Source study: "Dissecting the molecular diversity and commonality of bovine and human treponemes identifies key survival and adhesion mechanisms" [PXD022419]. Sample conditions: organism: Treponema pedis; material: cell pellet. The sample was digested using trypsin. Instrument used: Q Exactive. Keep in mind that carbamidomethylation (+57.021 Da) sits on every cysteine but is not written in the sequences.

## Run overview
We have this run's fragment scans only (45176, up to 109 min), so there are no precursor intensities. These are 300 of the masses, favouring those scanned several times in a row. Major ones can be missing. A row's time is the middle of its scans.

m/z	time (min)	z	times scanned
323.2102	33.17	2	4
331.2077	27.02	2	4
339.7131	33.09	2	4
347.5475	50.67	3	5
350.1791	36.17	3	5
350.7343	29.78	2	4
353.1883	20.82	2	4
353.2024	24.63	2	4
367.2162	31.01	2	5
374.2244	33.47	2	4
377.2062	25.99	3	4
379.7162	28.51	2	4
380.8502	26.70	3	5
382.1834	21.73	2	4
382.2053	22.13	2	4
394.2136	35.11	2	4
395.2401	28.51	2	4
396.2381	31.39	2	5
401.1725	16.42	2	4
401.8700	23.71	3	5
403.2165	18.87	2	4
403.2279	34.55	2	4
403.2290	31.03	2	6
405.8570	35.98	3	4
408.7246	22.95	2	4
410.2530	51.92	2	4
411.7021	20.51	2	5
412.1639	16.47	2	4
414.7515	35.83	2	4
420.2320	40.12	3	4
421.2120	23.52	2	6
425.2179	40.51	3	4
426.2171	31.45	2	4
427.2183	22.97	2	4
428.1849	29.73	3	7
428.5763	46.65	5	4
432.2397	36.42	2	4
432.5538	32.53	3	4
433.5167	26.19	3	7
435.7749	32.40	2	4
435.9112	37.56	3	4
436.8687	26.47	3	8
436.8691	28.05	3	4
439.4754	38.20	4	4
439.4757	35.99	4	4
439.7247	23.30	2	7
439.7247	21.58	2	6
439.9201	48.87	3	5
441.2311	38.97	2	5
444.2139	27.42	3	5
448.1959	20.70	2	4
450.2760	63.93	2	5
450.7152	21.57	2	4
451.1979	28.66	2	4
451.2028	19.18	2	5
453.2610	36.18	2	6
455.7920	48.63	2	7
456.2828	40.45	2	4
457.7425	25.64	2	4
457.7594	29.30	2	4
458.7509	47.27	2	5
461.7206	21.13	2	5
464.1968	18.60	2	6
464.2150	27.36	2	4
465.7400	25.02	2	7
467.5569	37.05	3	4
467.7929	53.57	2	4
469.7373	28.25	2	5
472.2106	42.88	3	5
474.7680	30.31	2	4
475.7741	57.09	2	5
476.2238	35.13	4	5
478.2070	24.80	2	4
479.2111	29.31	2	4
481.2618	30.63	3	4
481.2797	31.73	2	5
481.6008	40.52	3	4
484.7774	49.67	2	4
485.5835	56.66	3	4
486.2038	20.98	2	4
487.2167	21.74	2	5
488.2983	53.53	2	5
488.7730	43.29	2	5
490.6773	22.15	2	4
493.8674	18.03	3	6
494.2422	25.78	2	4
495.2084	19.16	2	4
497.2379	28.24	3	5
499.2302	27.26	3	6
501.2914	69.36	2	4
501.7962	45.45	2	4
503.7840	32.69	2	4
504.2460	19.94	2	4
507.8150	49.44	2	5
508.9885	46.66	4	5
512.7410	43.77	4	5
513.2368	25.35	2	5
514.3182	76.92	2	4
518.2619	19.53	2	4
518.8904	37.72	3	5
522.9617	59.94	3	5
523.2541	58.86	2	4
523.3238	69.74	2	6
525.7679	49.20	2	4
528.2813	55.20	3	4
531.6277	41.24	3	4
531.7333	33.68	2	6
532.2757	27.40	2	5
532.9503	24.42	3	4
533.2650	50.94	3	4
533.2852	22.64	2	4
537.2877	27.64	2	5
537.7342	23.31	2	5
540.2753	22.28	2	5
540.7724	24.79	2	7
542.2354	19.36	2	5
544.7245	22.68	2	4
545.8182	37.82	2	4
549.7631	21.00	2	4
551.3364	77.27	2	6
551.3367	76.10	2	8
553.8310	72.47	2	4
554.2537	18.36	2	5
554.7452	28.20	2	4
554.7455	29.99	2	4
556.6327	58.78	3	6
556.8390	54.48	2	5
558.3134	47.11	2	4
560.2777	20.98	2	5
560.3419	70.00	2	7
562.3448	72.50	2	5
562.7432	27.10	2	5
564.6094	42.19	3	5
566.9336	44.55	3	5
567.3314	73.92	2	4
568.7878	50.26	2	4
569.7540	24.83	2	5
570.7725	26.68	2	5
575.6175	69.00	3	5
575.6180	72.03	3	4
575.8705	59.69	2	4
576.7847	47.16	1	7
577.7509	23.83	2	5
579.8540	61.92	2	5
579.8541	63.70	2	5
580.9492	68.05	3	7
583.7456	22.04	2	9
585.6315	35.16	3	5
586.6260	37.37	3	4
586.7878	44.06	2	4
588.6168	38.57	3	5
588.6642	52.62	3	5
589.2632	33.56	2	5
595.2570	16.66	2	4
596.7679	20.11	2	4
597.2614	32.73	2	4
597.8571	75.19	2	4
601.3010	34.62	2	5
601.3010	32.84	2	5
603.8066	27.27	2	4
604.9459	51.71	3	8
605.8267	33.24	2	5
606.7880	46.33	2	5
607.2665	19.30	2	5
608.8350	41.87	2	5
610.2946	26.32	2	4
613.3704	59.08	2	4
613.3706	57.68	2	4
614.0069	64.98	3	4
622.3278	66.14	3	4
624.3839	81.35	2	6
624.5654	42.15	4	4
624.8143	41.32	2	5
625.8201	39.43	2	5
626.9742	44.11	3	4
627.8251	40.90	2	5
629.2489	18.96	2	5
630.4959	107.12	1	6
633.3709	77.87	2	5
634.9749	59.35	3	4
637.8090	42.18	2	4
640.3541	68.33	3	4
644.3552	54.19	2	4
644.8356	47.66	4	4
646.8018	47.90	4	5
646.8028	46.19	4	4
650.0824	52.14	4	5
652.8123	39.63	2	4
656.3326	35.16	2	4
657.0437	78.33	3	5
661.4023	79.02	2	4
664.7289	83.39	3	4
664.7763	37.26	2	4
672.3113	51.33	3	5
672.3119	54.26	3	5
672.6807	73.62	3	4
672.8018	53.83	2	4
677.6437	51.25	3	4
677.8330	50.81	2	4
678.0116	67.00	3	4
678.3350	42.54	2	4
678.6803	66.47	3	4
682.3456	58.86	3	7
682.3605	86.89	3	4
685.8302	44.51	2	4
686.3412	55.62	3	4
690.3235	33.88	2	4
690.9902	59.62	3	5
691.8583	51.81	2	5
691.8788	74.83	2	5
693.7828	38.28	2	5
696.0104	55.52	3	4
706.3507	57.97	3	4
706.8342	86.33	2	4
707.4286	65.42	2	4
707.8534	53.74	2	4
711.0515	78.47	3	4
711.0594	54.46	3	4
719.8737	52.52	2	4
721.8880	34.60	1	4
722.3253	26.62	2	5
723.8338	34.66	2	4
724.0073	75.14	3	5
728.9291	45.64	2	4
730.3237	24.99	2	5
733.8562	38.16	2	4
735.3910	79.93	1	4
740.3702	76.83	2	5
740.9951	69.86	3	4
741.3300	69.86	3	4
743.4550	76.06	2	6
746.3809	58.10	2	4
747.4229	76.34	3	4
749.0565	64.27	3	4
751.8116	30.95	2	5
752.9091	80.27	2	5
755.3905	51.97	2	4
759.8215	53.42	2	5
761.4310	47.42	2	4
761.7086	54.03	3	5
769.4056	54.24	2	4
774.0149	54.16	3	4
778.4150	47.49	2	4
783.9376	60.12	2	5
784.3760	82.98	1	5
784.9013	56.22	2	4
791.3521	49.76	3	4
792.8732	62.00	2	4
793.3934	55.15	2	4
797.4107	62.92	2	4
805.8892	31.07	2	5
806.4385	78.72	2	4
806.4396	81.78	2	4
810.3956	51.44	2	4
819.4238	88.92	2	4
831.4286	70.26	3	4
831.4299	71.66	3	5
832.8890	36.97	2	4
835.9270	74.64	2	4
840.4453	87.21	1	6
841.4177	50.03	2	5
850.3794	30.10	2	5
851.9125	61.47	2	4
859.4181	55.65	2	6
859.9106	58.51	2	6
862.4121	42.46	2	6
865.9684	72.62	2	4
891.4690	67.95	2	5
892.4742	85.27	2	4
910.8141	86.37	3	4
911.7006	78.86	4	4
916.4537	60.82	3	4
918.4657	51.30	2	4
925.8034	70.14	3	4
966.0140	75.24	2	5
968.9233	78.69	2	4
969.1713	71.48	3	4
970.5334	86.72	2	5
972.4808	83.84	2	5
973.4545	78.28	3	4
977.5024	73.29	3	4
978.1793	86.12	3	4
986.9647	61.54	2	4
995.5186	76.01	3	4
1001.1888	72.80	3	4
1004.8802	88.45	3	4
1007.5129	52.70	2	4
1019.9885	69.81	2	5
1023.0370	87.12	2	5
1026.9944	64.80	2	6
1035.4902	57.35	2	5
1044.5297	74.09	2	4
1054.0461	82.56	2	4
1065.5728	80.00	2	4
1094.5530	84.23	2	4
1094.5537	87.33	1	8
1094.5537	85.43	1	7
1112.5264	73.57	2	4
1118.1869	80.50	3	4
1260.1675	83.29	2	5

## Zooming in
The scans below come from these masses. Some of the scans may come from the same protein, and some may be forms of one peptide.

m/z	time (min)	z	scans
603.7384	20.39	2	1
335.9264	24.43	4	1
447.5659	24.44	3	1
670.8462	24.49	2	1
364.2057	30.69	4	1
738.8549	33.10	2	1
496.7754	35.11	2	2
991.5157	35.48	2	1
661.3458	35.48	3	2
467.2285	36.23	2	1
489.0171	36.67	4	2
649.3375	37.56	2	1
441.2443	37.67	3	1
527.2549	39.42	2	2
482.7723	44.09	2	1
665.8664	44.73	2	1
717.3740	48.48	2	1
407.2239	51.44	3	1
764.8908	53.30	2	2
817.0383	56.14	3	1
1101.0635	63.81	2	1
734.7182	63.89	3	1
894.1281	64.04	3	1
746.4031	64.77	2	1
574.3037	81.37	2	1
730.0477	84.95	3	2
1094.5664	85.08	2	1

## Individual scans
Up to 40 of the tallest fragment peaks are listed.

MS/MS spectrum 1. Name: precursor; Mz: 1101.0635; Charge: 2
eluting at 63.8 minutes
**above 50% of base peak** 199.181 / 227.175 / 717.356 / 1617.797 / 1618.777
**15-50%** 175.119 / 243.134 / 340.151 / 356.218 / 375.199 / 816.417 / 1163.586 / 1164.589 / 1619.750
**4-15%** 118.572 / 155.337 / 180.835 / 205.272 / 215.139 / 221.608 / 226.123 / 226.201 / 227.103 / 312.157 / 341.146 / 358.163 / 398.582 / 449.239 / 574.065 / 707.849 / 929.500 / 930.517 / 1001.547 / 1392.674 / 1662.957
Interpretation: IIELDPENNYALVGLGDAER
Estimated confidence: good, 90%
Alternative assignments: none close
Source protein: TPR protein (TPE_1900, S6A8T2, Treponema pedis)
Identified fragments:
175.119  y1
199.181  a2
215.139  internal IE-28
227.103  internal PE
227.175  b2
243.134  internal IE
340.151  internal ELD-18
341.146  internal PEN
356.218  b3
358.163  internal ELD
375.199  y3
717.356  y7
816.417  y8
929.500  y9
1163.586  y11
1164.589  y11 isotope
1617.797  y15

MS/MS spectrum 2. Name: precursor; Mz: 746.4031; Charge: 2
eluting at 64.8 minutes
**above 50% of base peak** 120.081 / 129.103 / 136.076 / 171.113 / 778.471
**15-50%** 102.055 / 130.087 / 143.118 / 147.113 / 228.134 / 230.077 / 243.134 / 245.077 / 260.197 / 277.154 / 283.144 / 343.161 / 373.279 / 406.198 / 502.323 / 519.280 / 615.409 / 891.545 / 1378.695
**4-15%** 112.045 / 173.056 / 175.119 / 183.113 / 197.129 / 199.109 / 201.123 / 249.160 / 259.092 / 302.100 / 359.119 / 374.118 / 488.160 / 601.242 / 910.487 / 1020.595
Interpretation: LGGDEEIYLELLK
Estimated confidence: firm, 99%
Alternative assignments: none close
Source protein: HPt domain-containing protein (TPE_0541, S5ZKE0, Treponema pedis)
Identified fragments:
102.055  E immonium
129.103  y1-18
130.087  y1-17
136.076  Y immonium
143.118  a2
147.113  y1
171.113  b2
173.056  internal GD
228.134  b3
230.077  internal GGD
243.134  internal EI
245.077  internal DE
249.160  internal IY-28
259.092  internal EE
260.197  y2
277.154  internal IY
302.100  internal GDE
343.161  b4
359.119  internal GGDE
373.279  y3
374.118  internal DEE
406.198  internal EIY
502.323  y4
519.280  internal EIYL
601.242  b6
615.409  y5
778.471  y6
891.545  y7
1020.595  y8
1378.695  y12

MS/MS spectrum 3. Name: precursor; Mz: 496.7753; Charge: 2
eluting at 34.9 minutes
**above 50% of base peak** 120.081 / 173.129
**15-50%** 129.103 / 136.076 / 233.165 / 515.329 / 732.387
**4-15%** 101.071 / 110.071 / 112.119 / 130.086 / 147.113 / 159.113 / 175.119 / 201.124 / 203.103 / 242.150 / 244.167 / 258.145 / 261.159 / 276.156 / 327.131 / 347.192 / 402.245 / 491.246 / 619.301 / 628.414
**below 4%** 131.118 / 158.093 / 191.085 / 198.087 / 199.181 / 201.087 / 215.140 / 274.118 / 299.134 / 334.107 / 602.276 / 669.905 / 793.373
Interpretation: FLLQGSAEK
Estimated confidence: firm, 99%
Alternative assignments: none close
Source protein: HPt domain-containing protein (TPE_0541, S5ZKE0, Treponema pedis)
Identified fragments:
101.071  Q immonium
120.081  F immonium
129.103  y1-18
130.086  y1-17
147.113  y1
201.087  internal AE
233.165  a2
242.150  internal LQ
258.145  y2-18
261.159  b2
276.156  y2
347.192  y3
491.246  y5
602.276  y6-17
619.301  y6
732.387  y7

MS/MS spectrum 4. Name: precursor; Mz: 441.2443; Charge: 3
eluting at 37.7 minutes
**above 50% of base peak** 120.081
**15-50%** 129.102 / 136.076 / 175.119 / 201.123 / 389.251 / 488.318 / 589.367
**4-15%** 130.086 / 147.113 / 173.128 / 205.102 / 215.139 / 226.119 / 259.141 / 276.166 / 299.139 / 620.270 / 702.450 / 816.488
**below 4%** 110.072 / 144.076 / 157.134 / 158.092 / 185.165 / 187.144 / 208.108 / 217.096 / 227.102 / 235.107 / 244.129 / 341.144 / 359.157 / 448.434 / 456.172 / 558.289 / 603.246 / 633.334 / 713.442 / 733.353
Interpretation: FDDKNITVLTR
Estimated confidence: firm, 99%
Alternative assignments: none close
Source protein: TPR protein (TPE_1900, S6A8T2, Treponema pedis)
Identified fragments:
120.081  F immonium
158.092  y1-17
173.128  internal TV-28
175.119  y1
187.144  internal IT-28
201.123  internal TV
215.139  internal IT
235.107  a2
244.129  internal DK
259.141  y2-17
276.166  y2
359.157  internal DDK
389.251  y3
488.318  y4
589.367  y5
603.246  b5-17
620.270  b5
702.450  y6
733.353  b6
816.488  y7

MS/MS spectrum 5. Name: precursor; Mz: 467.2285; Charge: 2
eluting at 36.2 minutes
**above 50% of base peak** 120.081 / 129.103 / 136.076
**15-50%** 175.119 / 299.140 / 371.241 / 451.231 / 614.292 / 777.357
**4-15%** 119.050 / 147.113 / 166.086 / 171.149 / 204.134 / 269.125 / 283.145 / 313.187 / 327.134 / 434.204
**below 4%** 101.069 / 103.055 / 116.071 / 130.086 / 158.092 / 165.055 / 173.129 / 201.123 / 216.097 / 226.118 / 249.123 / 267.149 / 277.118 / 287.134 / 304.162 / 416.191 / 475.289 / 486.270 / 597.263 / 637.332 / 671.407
Interpretation: GVYYFER
Estimated confidence: firm, 99%
Alternative assignments: none close
Source protein: TPR protein (TPE_1900, S6A8T2, Treponema pedis)
Identified fragments:
120.081  F immonium
129.103  a2
136.076  Y immonium
158.092  y1-17
175.119  y1
249.123  internal FE-28
277.118  internal FE
287.134  y2-17
299.140  y4-17^2+
304.162  y2
327.134  internal YY
434.204  y3-17
451.231  y3
597.263  y4-17
614.292  y4
777.357  y5

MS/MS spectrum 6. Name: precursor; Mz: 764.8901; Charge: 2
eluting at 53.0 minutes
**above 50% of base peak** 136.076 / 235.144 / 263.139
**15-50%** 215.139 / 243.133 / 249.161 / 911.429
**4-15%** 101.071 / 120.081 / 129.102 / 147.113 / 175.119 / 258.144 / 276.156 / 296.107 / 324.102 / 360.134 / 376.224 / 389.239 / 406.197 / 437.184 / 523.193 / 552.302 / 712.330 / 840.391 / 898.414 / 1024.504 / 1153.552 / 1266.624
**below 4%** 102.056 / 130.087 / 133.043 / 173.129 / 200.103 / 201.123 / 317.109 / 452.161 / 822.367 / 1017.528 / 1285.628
Interpretation: VYLEIAQCYIEK
Estimated confidence: firm, 99%
Alternative assignments: none close
Source protein: TPR protein (TPE_1900, S6A8T2, Treponema pedis)
Identified fragments:
101.071  Q immonium
102.056  E immonium
129.102  y1-18
130.087  y1-17
133.043  C(cam) immonium
136.076  Y immonium
147.113  y1
200.103  internal AQ
215.139  internal LE-28
235.144  a2
243.133  internal LE
258.144  y2-18
263.139  b2
276.156  y2
296.107  internal CY-28
324.102  internal CY
360.134  internal AQC
376.224  b3
389.239  y3
406.197  internal YLE
437.184  internal CYI
452.161  internal QCY
523.193  internal AQCY
552.302  y4
712.330  y5
840.391  y6
911.429  y7
1024.504  y8
1153.552  y9

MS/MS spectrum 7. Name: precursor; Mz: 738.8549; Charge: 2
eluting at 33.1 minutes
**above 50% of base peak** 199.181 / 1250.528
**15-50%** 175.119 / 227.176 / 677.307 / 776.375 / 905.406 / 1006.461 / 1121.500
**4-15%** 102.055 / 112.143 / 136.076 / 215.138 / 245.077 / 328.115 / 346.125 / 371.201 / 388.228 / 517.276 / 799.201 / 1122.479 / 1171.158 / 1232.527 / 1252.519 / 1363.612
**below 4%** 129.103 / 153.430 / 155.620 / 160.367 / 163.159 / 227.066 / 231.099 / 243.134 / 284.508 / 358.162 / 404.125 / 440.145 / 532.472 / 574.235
Interpretation: IIEDTEVCENVR
Estimated confidence: firm, 99%
Alternative assignments: none close
Source protein: HPt domain-containing protein (TPE_0541, S5ZKE0, Treponema pedis)
Identified fragments:
102.055  E immonium
175.119  y1
199.181  a2
215.138  internal IE-28
227.066  internal ED-18
227.176  b2
231.099  internal TE
243.134  internal IE
245.077  internal ED
328.115  internal EDT-18
346.125  internal EDT
358.162  internal IED
371.201  y3-17
388.228  y3
404.125  internal CEN
517.276  y4
677.307  y5
776.375  y6
905.406  y7
1006.461  y8
1121.500  y9
1232.527  y10-18
1250.528  y10
1363.612  y11

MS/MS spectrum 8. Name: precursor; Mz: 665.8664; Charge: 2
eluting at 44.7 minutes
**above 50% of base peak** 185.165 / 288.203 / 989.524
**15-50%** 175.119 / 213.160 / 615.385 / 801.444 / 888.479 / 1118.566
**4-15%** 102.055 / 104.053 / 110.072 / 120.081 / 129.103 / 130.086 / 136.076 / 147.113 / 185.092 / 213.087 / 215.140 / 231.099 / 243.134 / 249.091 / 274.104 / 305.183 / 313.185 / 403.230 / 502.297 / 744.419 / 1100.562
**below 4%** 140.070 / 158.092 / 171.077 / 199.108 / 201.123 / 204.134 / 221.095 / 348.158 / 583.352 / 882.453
Interpretation: VLETSGELVDIR
Estimated confidence: firm, 99%
Alternative assignments: none close
Source protein: TPR protein (TPE_1900, S6A8T2, Treponema pedis)
Identified fragments:
102.055  E immonium
158.092  y1-17
175.119  y1
185.165  a2
213.087  internal ET-18
213.160  b2
215.140  internal LE-28
231.099  internal ET
243.134  internal LE
274.104  internal SGE
288.203  y2
403.230  y3
502.297  y4
615.385  y5
744.419  y6
801.444  y7
888.479  y8
989.524  y9
1100.562  y10-18
1118.566  y10

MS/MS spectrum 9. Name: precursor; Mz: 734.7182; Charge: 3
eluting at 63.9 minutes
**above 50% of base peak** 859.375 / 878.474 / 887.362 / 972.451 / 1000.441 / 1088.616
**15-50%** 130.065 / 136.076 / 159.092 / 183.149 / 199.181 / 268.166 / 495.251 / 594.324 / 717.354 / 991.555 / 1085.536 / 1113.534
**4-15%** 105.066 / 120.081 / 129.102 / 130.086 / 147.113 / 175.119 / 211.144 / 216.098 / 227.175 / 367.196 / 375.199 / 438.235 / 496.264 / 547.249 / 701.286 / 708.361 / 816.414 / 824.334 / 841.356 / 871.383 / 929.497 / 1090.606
Interpretation: IIELDPENNYALVGLGDAER selected as M+1
Estimated confidence: fair, 70%
Alternative assignments: none close
Source protein: TPR protein (TPE_1900, S6A8T2, Treponema pedis), if the peptide is right
Identified fragments:
136.076  Y immonium
175.119  y1
199.181  a2
227.175  b2
375.199  y3
547.249  y5
717.354  y7
816.414  y8
929.497  y9

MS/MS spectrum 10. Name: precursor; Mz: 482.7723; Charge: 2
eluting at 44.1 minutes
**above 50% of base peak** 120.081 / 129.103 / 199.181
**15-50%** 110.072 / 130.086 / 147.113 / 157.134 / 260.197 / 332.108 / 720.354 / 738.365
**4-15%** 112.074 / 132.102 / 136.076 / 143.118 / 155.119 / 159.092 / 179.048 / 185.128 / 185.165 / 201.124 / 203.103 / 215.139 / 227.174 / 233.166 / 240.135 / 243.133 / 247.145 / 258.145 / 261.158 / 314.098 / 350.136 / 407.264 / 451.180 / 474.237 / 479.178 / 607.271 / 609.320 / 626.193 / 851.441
Interpretation: IEIDSFIK
Estimated confidence: good, 90%
Alternative assignments: none close
Source protein: Motility associated factor glycosyltransferase family protein (FUT82_09405, A0A0B7GT48, Treponema phagedenis)
Identified fragments:
120.081  F immonium
129.103  y1-18
130.086  y1-17
147.113  y1
215.139  a2
243.133  b2
260.197  y2
350.136  internal DSF
407.264  y3
609.320  y5
851.441  y7

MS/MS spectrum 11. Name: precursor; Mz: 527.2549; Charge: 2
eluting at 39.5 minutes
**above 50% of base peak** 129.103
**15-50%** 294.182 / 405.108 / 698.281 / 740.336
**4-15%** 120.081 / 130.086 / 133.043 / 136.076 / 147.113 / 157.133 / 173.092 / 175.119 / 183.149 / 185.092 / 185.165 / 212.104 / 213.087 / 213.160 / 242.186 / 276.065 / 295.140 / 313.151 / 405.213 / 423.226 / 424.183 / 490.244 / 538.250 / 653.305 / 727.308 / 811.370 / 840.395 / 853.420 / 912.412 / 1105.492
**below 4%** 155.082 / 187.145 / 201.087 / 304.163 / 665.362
Interpretation: EALSYWER
Estimated confidence: firm, 99%
Alternative assignments: none close
Source protein: TPR protein (TPE_1900, S6A8T2, Treponema pedis)
Identified fragments:
136.076  Y immonium
173.092  a2
175.119  y1
201.087  b2
304.163  y2
490.244  y3
653.305  y4
740.336  y5
853.420  y6

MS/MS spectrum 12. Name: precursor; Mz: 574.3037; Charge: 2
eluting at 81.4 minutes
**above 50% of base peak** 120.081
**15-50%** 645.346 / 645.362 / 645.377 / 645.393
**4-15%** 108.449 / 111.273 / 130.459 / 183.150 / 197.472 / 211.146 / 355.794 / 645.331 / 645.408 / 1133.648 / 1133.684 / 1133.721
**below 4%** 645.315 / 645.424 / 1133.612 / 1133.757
Interpretation: not identified

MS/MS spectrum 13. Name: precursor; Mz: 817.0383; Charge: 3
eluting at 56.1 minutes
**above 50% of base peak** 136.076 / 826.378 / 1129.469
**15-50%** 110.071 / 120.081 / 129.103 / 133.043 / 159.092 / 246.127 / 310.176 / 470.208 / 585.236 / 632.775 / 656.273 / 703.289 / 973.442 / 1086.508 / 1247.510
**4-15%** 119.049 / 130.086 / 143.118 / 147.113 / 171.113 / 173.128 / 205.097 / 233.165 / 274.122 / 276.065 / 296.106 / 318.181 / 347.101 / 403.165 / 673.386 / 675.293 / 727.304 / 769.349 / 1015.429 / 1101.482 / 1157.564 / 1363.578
Interpretation: CLEYHPTNNYALFGLADCYK
Estimated confidence: firm, 99%
Alternative assignments: none close
Source protein: TPR protein (TPE_1900, S6A8T2, Treponema pedis)
Identified fragments:
110.071  H immonium
120.081  F immonium
129.103  y1-18
130.086  y1-17
133.043  a1
136.076  Y immonium
143.118  internal GL-28
147.113  y1
171.113  internal GL
205.097  internal FG
246.127  a2
274.122  b2
276.065  internal DC
310.176  y2
318.181  internal LFG
347.101  internal ADC
403.165  b3
470.208  y3
585.236  y4
656.273  y5
675.293  a5
703.289  b5
769.349  y6
826.378  y7
973.442  y8
1015.429  b8
1101.482  a9
1129.469  b9
1157.564  y10
1363.578  b11

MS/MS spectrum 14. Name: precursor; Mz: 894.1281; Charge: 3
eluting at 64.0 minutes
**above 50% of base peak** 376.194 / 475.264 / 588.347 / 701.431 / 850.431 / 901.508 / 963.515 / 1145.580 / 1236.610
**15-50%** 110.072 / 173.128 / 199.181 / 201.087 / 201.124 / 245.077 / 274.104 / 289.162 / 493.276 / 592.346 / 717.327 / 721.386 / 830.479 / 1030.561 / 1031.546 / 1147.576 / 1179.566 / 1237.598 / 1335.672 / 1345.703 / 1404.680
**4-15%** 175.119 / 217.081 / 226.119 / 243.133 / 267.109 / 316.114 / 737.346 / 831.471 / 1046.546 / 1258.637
Interpretation: IIEHVEEITDGVSLDEAEIIVSGGR
Estimated confidence: firm, 99%
Alternative assignments: none close
Source protein: Electron transfer flavoprotein subunit alpha (TPE_1253, S5ZZM0, Treponema pedis)
Identified fragments:
110.072  H immonium
173.128  internal SL-28
175.119  y1
199.181  a2
201.087  internal EA
201.124  internal SL
217.081  internal TD
243.133  internal IE
245.077  internal DE
267.109  internal EH
274.104  internal TDG
289.162  y3
316.114  internal DEA
376.194  y4
475.264  y5
493.276  b4
588.347  y6
592.346  b5
701.431  y7
721.386  b6
830.479  y8
850.431  b7
901.508  y9
963.515  b8
1030.561  y10
1046.546  b9-18
1145.580  y11
1236.610  b11
1335.672  b12
1345.703  y13
1404.680  b13-18

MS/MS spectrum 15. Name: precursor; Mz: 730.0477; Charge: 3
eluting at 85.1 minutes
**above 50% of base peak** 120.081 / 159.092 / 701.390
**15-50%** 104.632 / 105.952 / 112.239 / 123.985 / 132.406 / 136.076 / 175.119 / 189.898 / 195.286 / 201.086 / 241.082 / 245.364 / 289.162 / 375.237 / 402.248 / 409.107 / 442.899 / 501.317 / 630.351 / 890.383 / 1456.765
Interpretation: GVGSQENFALIEELAEVLGGR
Estimated confidence: good, 90%
Alternative assignments: none close
Source protein: Electron transfer flavoprotein subunit alpha (TPE_1253, S5ZZM0, Treponema pedis)
Identified fragments:
120.081  F immonium
175.119  y1
201.086  internal AE
289.162  y3
402.248  y4
501.317  y5
630.351  y6
701.390  y7
890.383  b9

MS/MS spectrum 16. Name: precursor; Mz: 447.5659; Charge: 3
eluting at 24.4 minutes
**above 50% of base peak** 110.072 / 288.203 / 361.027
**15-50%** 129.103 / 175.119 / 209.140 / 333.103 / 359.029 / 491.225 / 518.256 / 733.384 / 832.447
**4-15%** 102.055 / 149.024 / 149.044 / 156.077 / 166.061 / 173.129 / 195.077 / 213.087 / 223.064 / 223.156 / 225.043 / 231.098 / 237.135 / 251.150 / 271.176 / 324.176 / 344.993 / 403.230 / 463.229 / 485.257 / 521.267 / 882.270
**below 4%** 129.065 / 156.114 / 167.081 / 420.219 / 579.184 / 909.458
Interpretation: EEIHVSKDDIR
Estimated confidence: firm, 99%
Alternative assignments: none close
Source protein: Electron transfer flavoprotein subunit alpha (TPE_1253, S5ZZM0, Treponema pedis)
Identified fragments:
102.055  a1
110.072  H immonium
175.119  y1
209.140  internal HV-28
223.156  internal IH-28
231.098  a2
237.135  internal HV
251.150  internal IH
271.176  y2-17
288.203  y2
403.230  y3
485.257  y8^2+
491.225  b4-18
518.256  y4
733.384  y6
832.447  y7

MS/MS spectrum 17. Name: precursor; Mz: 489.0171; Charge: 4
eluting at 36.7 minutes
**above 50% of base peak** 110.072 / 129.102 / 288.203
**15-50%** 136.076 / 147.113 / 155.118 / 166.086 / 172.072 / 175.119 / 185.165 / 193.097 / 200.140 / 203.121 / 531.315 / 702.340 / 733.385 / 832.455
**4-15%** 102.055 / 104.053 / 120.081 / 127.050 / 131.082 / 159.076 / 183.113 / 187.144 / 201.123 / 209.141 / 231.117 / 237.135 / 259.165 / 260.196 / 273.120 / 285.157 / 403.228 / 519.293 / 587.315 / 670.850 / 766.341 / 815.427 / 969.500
Compared with scan 16, this peptide measures about 612.36 Da heavier. Shared peaks include scan 16's y1, y2, y3, y6 and y7.
Interpretation: TGNIVKEEIHVSKDDIR
Estimated confidence: firm, 99%
Alternative assignments: none close
Source protein: Electron transfer flavoprotein subunit alpha (TPE_1253, S5ZZM0, Treponema pedis)
Identified fragments:
102.055  E immonium
110.072  H immonium
131.082  a2
159.076  b2
175.119  y1
273.120  b3
285.157  internal GNI
288.203  y2
403.228  y3
670.850  y11^2+
733.385  y6
815.427  y7-17
832.455  y7
969.500  y8

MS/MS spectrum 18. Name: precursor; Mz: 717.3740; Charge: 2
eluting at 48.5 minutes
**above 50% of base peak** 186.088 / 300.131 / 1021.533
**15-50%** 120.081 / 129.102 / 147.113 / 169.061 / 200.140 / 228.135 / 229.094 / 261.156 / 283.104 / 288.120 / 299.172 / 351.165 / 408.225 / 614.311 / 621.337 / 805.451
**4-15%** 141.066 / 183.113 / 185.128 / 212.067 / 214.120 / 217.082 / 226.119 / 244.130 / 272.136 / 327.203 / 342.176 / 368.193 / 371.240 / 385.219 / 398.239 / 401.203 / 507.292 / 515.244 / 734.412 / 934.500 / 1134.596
Interpretation: ANNISEAINVFNK
Estimated confidence: firm, 99%
Alternative assignments: none close
Source protein: TPR protein (TPE_1900, S6A8T2, Treponema pedis)
Identified fragments:
120.081  F immonium
129.102  y1-18
147.113  y1
169.061  b2-17
185.128  internal AI
186.088  b2
200.140  internal NI-28
214.120  internal NV
217.082  internal SE
228.135  internal NI
229.094  internal NN
244.130  y2-17
261.156  y2
272.136  a3
283.104  b3-17
288.120  internal SEA
299.172  internal AIN
300.131  b3
327.203  internal INV
342.176  internal NNI
398.239  internal AINV
401.203  internal ISEA
408.225  y3
507.292  y4
621.337  y5
805.451  y7
934.500  y8
1021.533  y9

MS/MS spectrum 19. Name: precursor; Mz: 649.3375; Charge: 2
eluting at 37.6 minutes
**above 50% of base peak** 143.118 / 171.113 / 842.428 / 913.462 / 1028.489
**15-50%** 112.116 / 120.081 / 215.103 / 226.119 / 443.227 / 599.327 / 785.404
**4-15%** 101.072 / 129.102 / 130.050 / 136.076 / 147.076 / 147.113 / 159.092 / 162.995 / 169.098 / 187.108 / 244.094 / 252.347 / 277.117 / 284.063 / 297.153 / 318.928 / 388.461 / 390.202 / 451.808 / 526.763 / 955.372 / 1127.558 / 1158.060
Interpretation: AVVDAGWRPQAQ
Estimated confidence: firm, 99%
Alternative assignments: none close
Source protein: Electron transfer flavoprotein subunit alpha (TPE_1253, S5ZZM0, Treponema pedis)
Identified fragments:
101.072  Q immonium
130.050  y1-17
143.118  a2
147.076  y1
159.092  W immonium
171.113  b2
187.108  internal VD-28
215.103  internal VD
226.119  internal PQ
244.094  internal DAG
297.153  internal PQA
443.227  y4
599.327  y5
785.404  y6
842.428  y7
913.462  y8
1028.489  y9
1127.558  y10

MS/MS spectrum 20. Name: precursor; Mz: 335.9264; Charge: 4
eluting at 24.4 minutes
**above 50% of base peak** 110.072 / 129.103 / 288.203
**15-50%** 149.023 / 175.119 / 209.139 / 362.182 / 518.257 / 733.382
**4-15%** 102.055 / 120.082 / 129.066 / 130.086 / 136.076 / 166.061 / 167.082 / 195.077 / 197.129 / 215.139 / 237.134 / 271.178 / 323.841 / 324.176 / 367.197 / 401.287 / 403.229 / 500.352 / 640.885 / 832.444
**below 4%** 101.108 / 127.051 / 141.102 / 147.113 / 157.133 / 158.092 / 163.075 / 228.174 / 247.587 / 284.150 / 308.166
The same neutral mass as scan 16, in a different charge state and at about the same time. Recurring here: that scan's y1, y2, y3, y4, y6 and y7.
Interpretation: EEIHVSKDDIR
Estimated confidence: firm, 99%
Alternative assignments: none close
Source protein: Electron transfer flavoprotein subunit alpha (TPE_1253, S5ZZM0, Treponema pedis)
Identified fragments:
101.108  K immonium
102.055  a1
110.072  H immonium
158.092  y1-17
175.119  y1
209.139  internal HV-28
237.134  internal HV
271.178  y2-17
288.203  y2
323.841  y8^3+
367.197  y6^2+
403.229  y3
518.257  y4
733.382  y6
832.444  y7

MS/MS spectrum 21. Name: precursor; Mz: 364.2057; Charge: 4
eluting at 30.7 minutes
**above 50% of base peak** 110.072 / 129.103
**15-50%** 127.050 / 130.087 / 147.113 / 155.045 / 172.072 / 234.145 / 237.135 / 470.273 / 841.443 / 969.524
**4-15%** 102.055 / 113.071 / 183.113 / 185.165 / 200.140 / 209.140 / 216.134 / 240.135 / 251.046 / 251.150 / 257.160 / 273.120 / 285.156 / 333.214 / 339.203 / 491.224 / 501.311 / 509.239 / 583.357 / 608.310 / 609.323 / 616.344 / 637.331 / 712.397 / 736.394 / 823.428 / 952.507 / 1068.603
Against scan 17, the neutral mass is about 499.25 Da lighter. Recurring here: that scan's b3. Shifted by that mass: that scan's y6 to 234.145 (y2 here), y7 to 333.214 (y3 here).
Interpretation: TGNIVKEEIHVSK
Estimated confidence: firm, 99%
Alternative assignments: none close
Source protein: Electron transfer flavoprotein subunit alpha (TPE_1253, S5ZZM0, Treponema pedis)
Identified fragments:
102.055  E immonium
110.072  H immonium
129.103  y1-18
130.087  y1-17
147.113  y1
172.072  internal GN
209.140  internal HV-28
216.134  y2-18
234.145  y2
237.135  internal HV
251.150  internal IH
273.120  b3
285.156  internal GNI
333.214  y3
470.273  y4
509.239  internal EEIH
583.357  y5
712.397  y6
823.428  y7-18
841.443  y7
952.507  y8-17
1068.603  y9

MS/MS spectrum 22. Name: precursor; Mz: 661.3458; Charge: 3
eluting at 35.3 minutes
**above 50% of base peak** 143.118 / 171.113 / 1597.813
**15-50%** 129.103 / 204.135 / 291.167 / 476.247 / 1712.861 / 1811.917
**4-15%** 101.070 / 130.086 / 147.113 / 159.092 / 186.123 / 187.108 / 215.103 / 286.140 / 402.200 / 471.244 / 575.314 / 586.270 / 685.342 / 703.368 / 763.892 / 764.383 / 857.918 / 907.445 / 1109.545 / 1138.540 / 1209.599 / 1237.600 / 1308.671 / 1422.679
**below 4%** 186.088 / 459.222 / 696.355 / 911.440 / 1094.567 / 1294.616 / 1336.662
Relative to scan 19, the neutral mass is about 684.36 Da heavier. Shared peaks include that scan's b2. Moved by the same mass: that scan's y8 to 1597.813 (y15 here), y9 to 1712.861 (y16 here), y10 to 1811.917 (y17 here).
Interpretation: AVVDAGWRPQAQQVGQSGK
Estimated confidence: firm, 99%
Alternative assignments: none close
Source protein: Electron transfer flavoprotein subunit alpha (TPE_1253, S5ZZM0, Treponema pedis)
Identified fragments:
101.070  Q immonium
129.103  y1-18
130.086  y1-17
143.118  a2
147.113  y1
159.092  W immonium
171.113  b2
186.088  internal GQ
186.123  y2-18
187.108  y2-17
204.135  y2
215.103  internal VD
286.140  internal VDA
291.167  y3
402.200  y4-17
459.222  y5-17
471.244  internal AGWR
476.247  y5
575.314  y6
703.368  y7
763.892  y14^2+
1597.813  y15
1712.861  y16
1811.917  y17

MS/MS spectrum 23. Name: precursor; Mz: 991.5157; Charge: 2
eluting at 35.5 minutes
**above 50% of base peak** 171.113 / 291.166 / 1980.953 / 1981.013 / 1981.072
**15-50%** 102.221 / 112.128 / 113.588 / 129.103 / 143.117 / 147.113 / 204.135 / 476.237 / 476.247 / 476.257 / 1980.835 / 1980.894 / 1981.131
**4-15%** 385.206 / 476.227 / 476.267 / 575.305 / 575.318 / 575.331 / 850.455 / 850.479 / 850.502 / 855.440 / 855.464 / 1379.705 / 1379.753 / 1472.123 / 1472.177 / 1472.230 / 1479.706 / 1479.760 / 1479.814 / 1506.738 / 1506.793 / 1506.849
Same neutral mass as scan 22, in a different charge state and at about the same time. The peaks in common include that scan's b2, y1, y2, y3, y5 and y6.
Interpretation: AVVDAGWRPQAQQVGQSGK
Estimated confidence: good, 90%
Alternative assignments: none close
Source protein: Electron transfer flavoprotein subunit alpha (TPE_1253, S5ZZM0, Treponema pedis)
Identified fragments:
129.103  y1-18
143.117  a2
147.113  y1
171.113  b2
204.135  y2
291.166  y3
385.206  b4
476.247  y5
575.318  y6
855.440  b8
1506.793  b14

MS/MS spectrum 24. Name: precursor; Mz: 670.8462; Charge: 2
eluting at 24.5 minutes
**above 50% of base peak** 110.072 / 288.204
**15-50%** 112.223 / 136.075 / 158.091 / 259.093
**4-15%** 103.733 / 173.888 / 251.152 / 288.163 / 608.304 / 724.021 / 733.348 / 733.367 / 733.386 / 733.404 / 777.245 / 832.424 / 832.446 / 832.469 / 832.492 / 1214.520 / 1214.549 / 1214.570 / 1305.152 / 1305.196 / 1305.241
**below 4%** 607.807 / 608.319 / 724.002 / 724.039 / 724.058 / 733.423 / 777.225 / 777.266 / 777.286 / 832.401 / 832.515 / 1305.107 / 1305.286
Same neutral mass as scan 20, at another charge and at about the same time. Recurring here: scan 20's y2, y6 and y7.
Interpretation: EEIHVSKDDIR
Estimated confidence: good, 90%
Alternative assignments: none close
Source protein: Electron transfer flavoprotein subunit alpha (TPE_1253, S5ZZM0, Treponema pedis)
Identified fragments:
110.072  H immonium
158.091  y1-17
251.152  internal IH
259.093  b2
288.204  y2
608.304  b5
733.386  y6
832.446  y7

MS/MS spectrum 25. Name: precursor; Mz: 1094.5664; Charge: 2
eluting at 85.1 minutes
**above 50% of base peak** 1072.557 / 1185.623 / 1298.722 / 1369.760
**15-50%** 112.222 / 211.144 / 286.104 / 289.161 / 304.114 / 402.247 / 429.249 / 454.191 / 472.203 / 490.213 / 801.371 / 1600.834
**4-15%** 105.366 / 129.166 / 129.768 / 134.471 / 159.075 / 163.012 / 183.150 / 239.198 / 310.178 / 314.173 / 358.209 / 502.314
Interpretation: GVGSQENFALIEELAEVLGGR
Estimated confidence: good, 90%
Alternative assignments: none close
Source protein: Electron transfer flavoprotein subunit alpha (TPE_1253, S5ZZM0, Treponema pedis)
Identified fragments:
289.161  y3
402.247  y4
1072.557  y10
1298.722  y12
1369.760  y13

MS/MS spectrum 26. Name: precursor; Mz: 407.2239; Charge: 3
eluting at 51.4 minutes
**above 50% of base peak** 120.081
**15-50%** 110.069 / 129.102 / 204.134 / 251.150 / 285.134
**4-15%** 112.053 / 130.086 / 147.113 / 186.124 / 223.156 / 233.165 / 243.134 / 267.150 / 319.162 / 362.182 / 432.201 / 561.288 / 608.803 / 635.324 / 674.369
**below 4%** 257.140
Interpretation: KEGSTAITLDGK
Estimated confidence: good, 90%
Alternative assignments: none close
Source protein: Methyl-accepting chemotaxis protein (HMPREF9195_01046, A0AA87TF93, Treponema medium)
Identified fragments:
129.102  y1-18
130.086  y1-17
147.113  y1
186.124  y2-18
204.134  y2
267.150  y5^2+
319.162  y3

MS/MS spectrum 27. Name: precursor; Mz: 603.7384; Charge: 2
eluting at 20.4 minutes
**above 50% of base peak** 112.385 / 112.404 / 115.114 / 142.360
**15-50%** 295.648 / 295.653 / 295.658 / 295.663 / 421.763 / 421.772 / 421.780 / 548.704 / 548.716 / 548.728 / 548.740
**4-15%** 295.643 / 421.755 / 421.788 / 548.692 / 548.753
Interpretation: unknown

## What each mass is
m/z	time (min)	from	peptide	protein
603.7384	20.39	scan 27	unlabelled	-
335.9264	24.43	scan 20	EEIHVSKDDIR	Electron transfer flavoprotein subunit alpha (S5ZZM0)
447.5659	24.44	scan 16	EEIHVSKDDIR	Electron transfer flavoprotein subunit alpha (S5ZZM0)
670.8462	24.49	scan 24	EEIHVSKDDIR	Electron transfer flavoprotein subunit alpha (S5ZZM0)
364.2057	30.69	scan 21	TGNIVKEEIHVSK	Electron transfer flavoprotein subunit alpha (S5ZZM0)
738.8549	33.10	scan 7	IIEDTEVCENVR	HPt domain-containing protein (S5ZKE0)
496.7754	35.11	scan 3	FLLQGSAEK	HPt domain-containing protein (S5ZKE0)
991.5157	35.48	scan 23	AVVDAGWRPQAQQVGQSGK	Electron transfer flavoprotein subunit alpha (S5ZZM0)
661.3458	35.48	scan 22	AVVDAGWRPQAQQVGQSGK	Electron transfer flavoprotein subunit alpha (S5ZZM0)
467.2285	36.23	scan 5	GVYYFER	TPR protein (S6A8T2)
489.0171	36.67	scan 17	TGNIVKEEIHVSKDDIR	Electron transfer flavoprotein subunit alpha (S5ZZM0)
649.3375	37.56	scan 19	AVVDAGWRPQAQ	Electron transfer flavoprotein subunit alpha (S5ZZM0)
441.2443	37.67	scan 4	FDDKNITVLTR	TPR protein (S6A8T2)
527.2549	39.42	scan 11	EALSYWER	TPR protein (S6A8T2)
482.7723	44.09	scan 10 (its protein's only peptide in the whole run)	IEIDSFIK	Motility associated factor glycosyltransferase family protein (A0A0B7GT48) (rests on one peptide)
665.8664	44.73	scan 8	VLETSGELVDIR	TPR protein (S6A8T2)
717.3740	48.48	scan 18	ANNISEAINVFNK	TPR protein (S6A8T2)
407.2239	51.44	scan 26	KEGSTAITLDGK	Methyl-accepting chemotaxis protein (A0AA87TF93)
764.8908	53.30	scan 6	VYLEIAQCYIEK	TPR protein (S6A8T2)
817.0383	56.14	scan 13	CLEYHPTNNYALFGLADCYK	TPR protein (S6A8T2)
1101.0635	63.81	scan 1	IIELDPENNYALVGLGDAER	TPR protein (S6A8T2)
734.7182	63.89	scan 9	IIELDPENNYALVGLGDAER selected as M+1 (uncertain)	TPR protein (S6A8T2), if the peptide is right
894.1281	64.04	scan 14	IIEHVEEITDGVSLDEAEIIVSGGR	Electron transfer flavoprotein subunit alpha (S5ZZM0)
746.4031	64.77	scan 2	LGGDEEIYLELLK	HPt domain-containing protein (S5ZKE0)
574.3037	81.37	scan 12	unlabelled	-
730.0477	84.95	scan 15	GVGSQENFALIEELAEVLGGR	Electron transfer flavoprotein subunit alpha (S5ZZM0)
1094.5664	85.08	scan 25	GVGSQENFALIEELAEVLGGR	Electron transfer flavoprotein subunit alpha (S5ZZM0)

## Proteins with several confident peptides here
- Scans 1, 4, 5, 6, 8, 11, 13 and 18: 8 peptides of TPR protein (TPE_1900, S6A8T2, Treponema pedis). These scans cover residues 58-90, 105-124, 142-152, 199-218, 236-242 and 354-365 of its 398 residues. Scan 9 may belong here too.
- Scans 2, 3 and 7: 3 peptides of HPt domain-containing protein (TPE_0541, S5ZKE0, Treponema pedis). These scans cover residues 16-28 and 46-66 of its 133 residues.
- Scans 14, 15, 16, 17, 19, 20, 21, 22, 23, 24 and 25: 7 peptides of Electron transfer flavoprotein subunit alpha (TPE_1253, S5ZZM0, Treponema pedis). These scans cover residues 180-196, 199-244 and 250-268 of its 336 residues.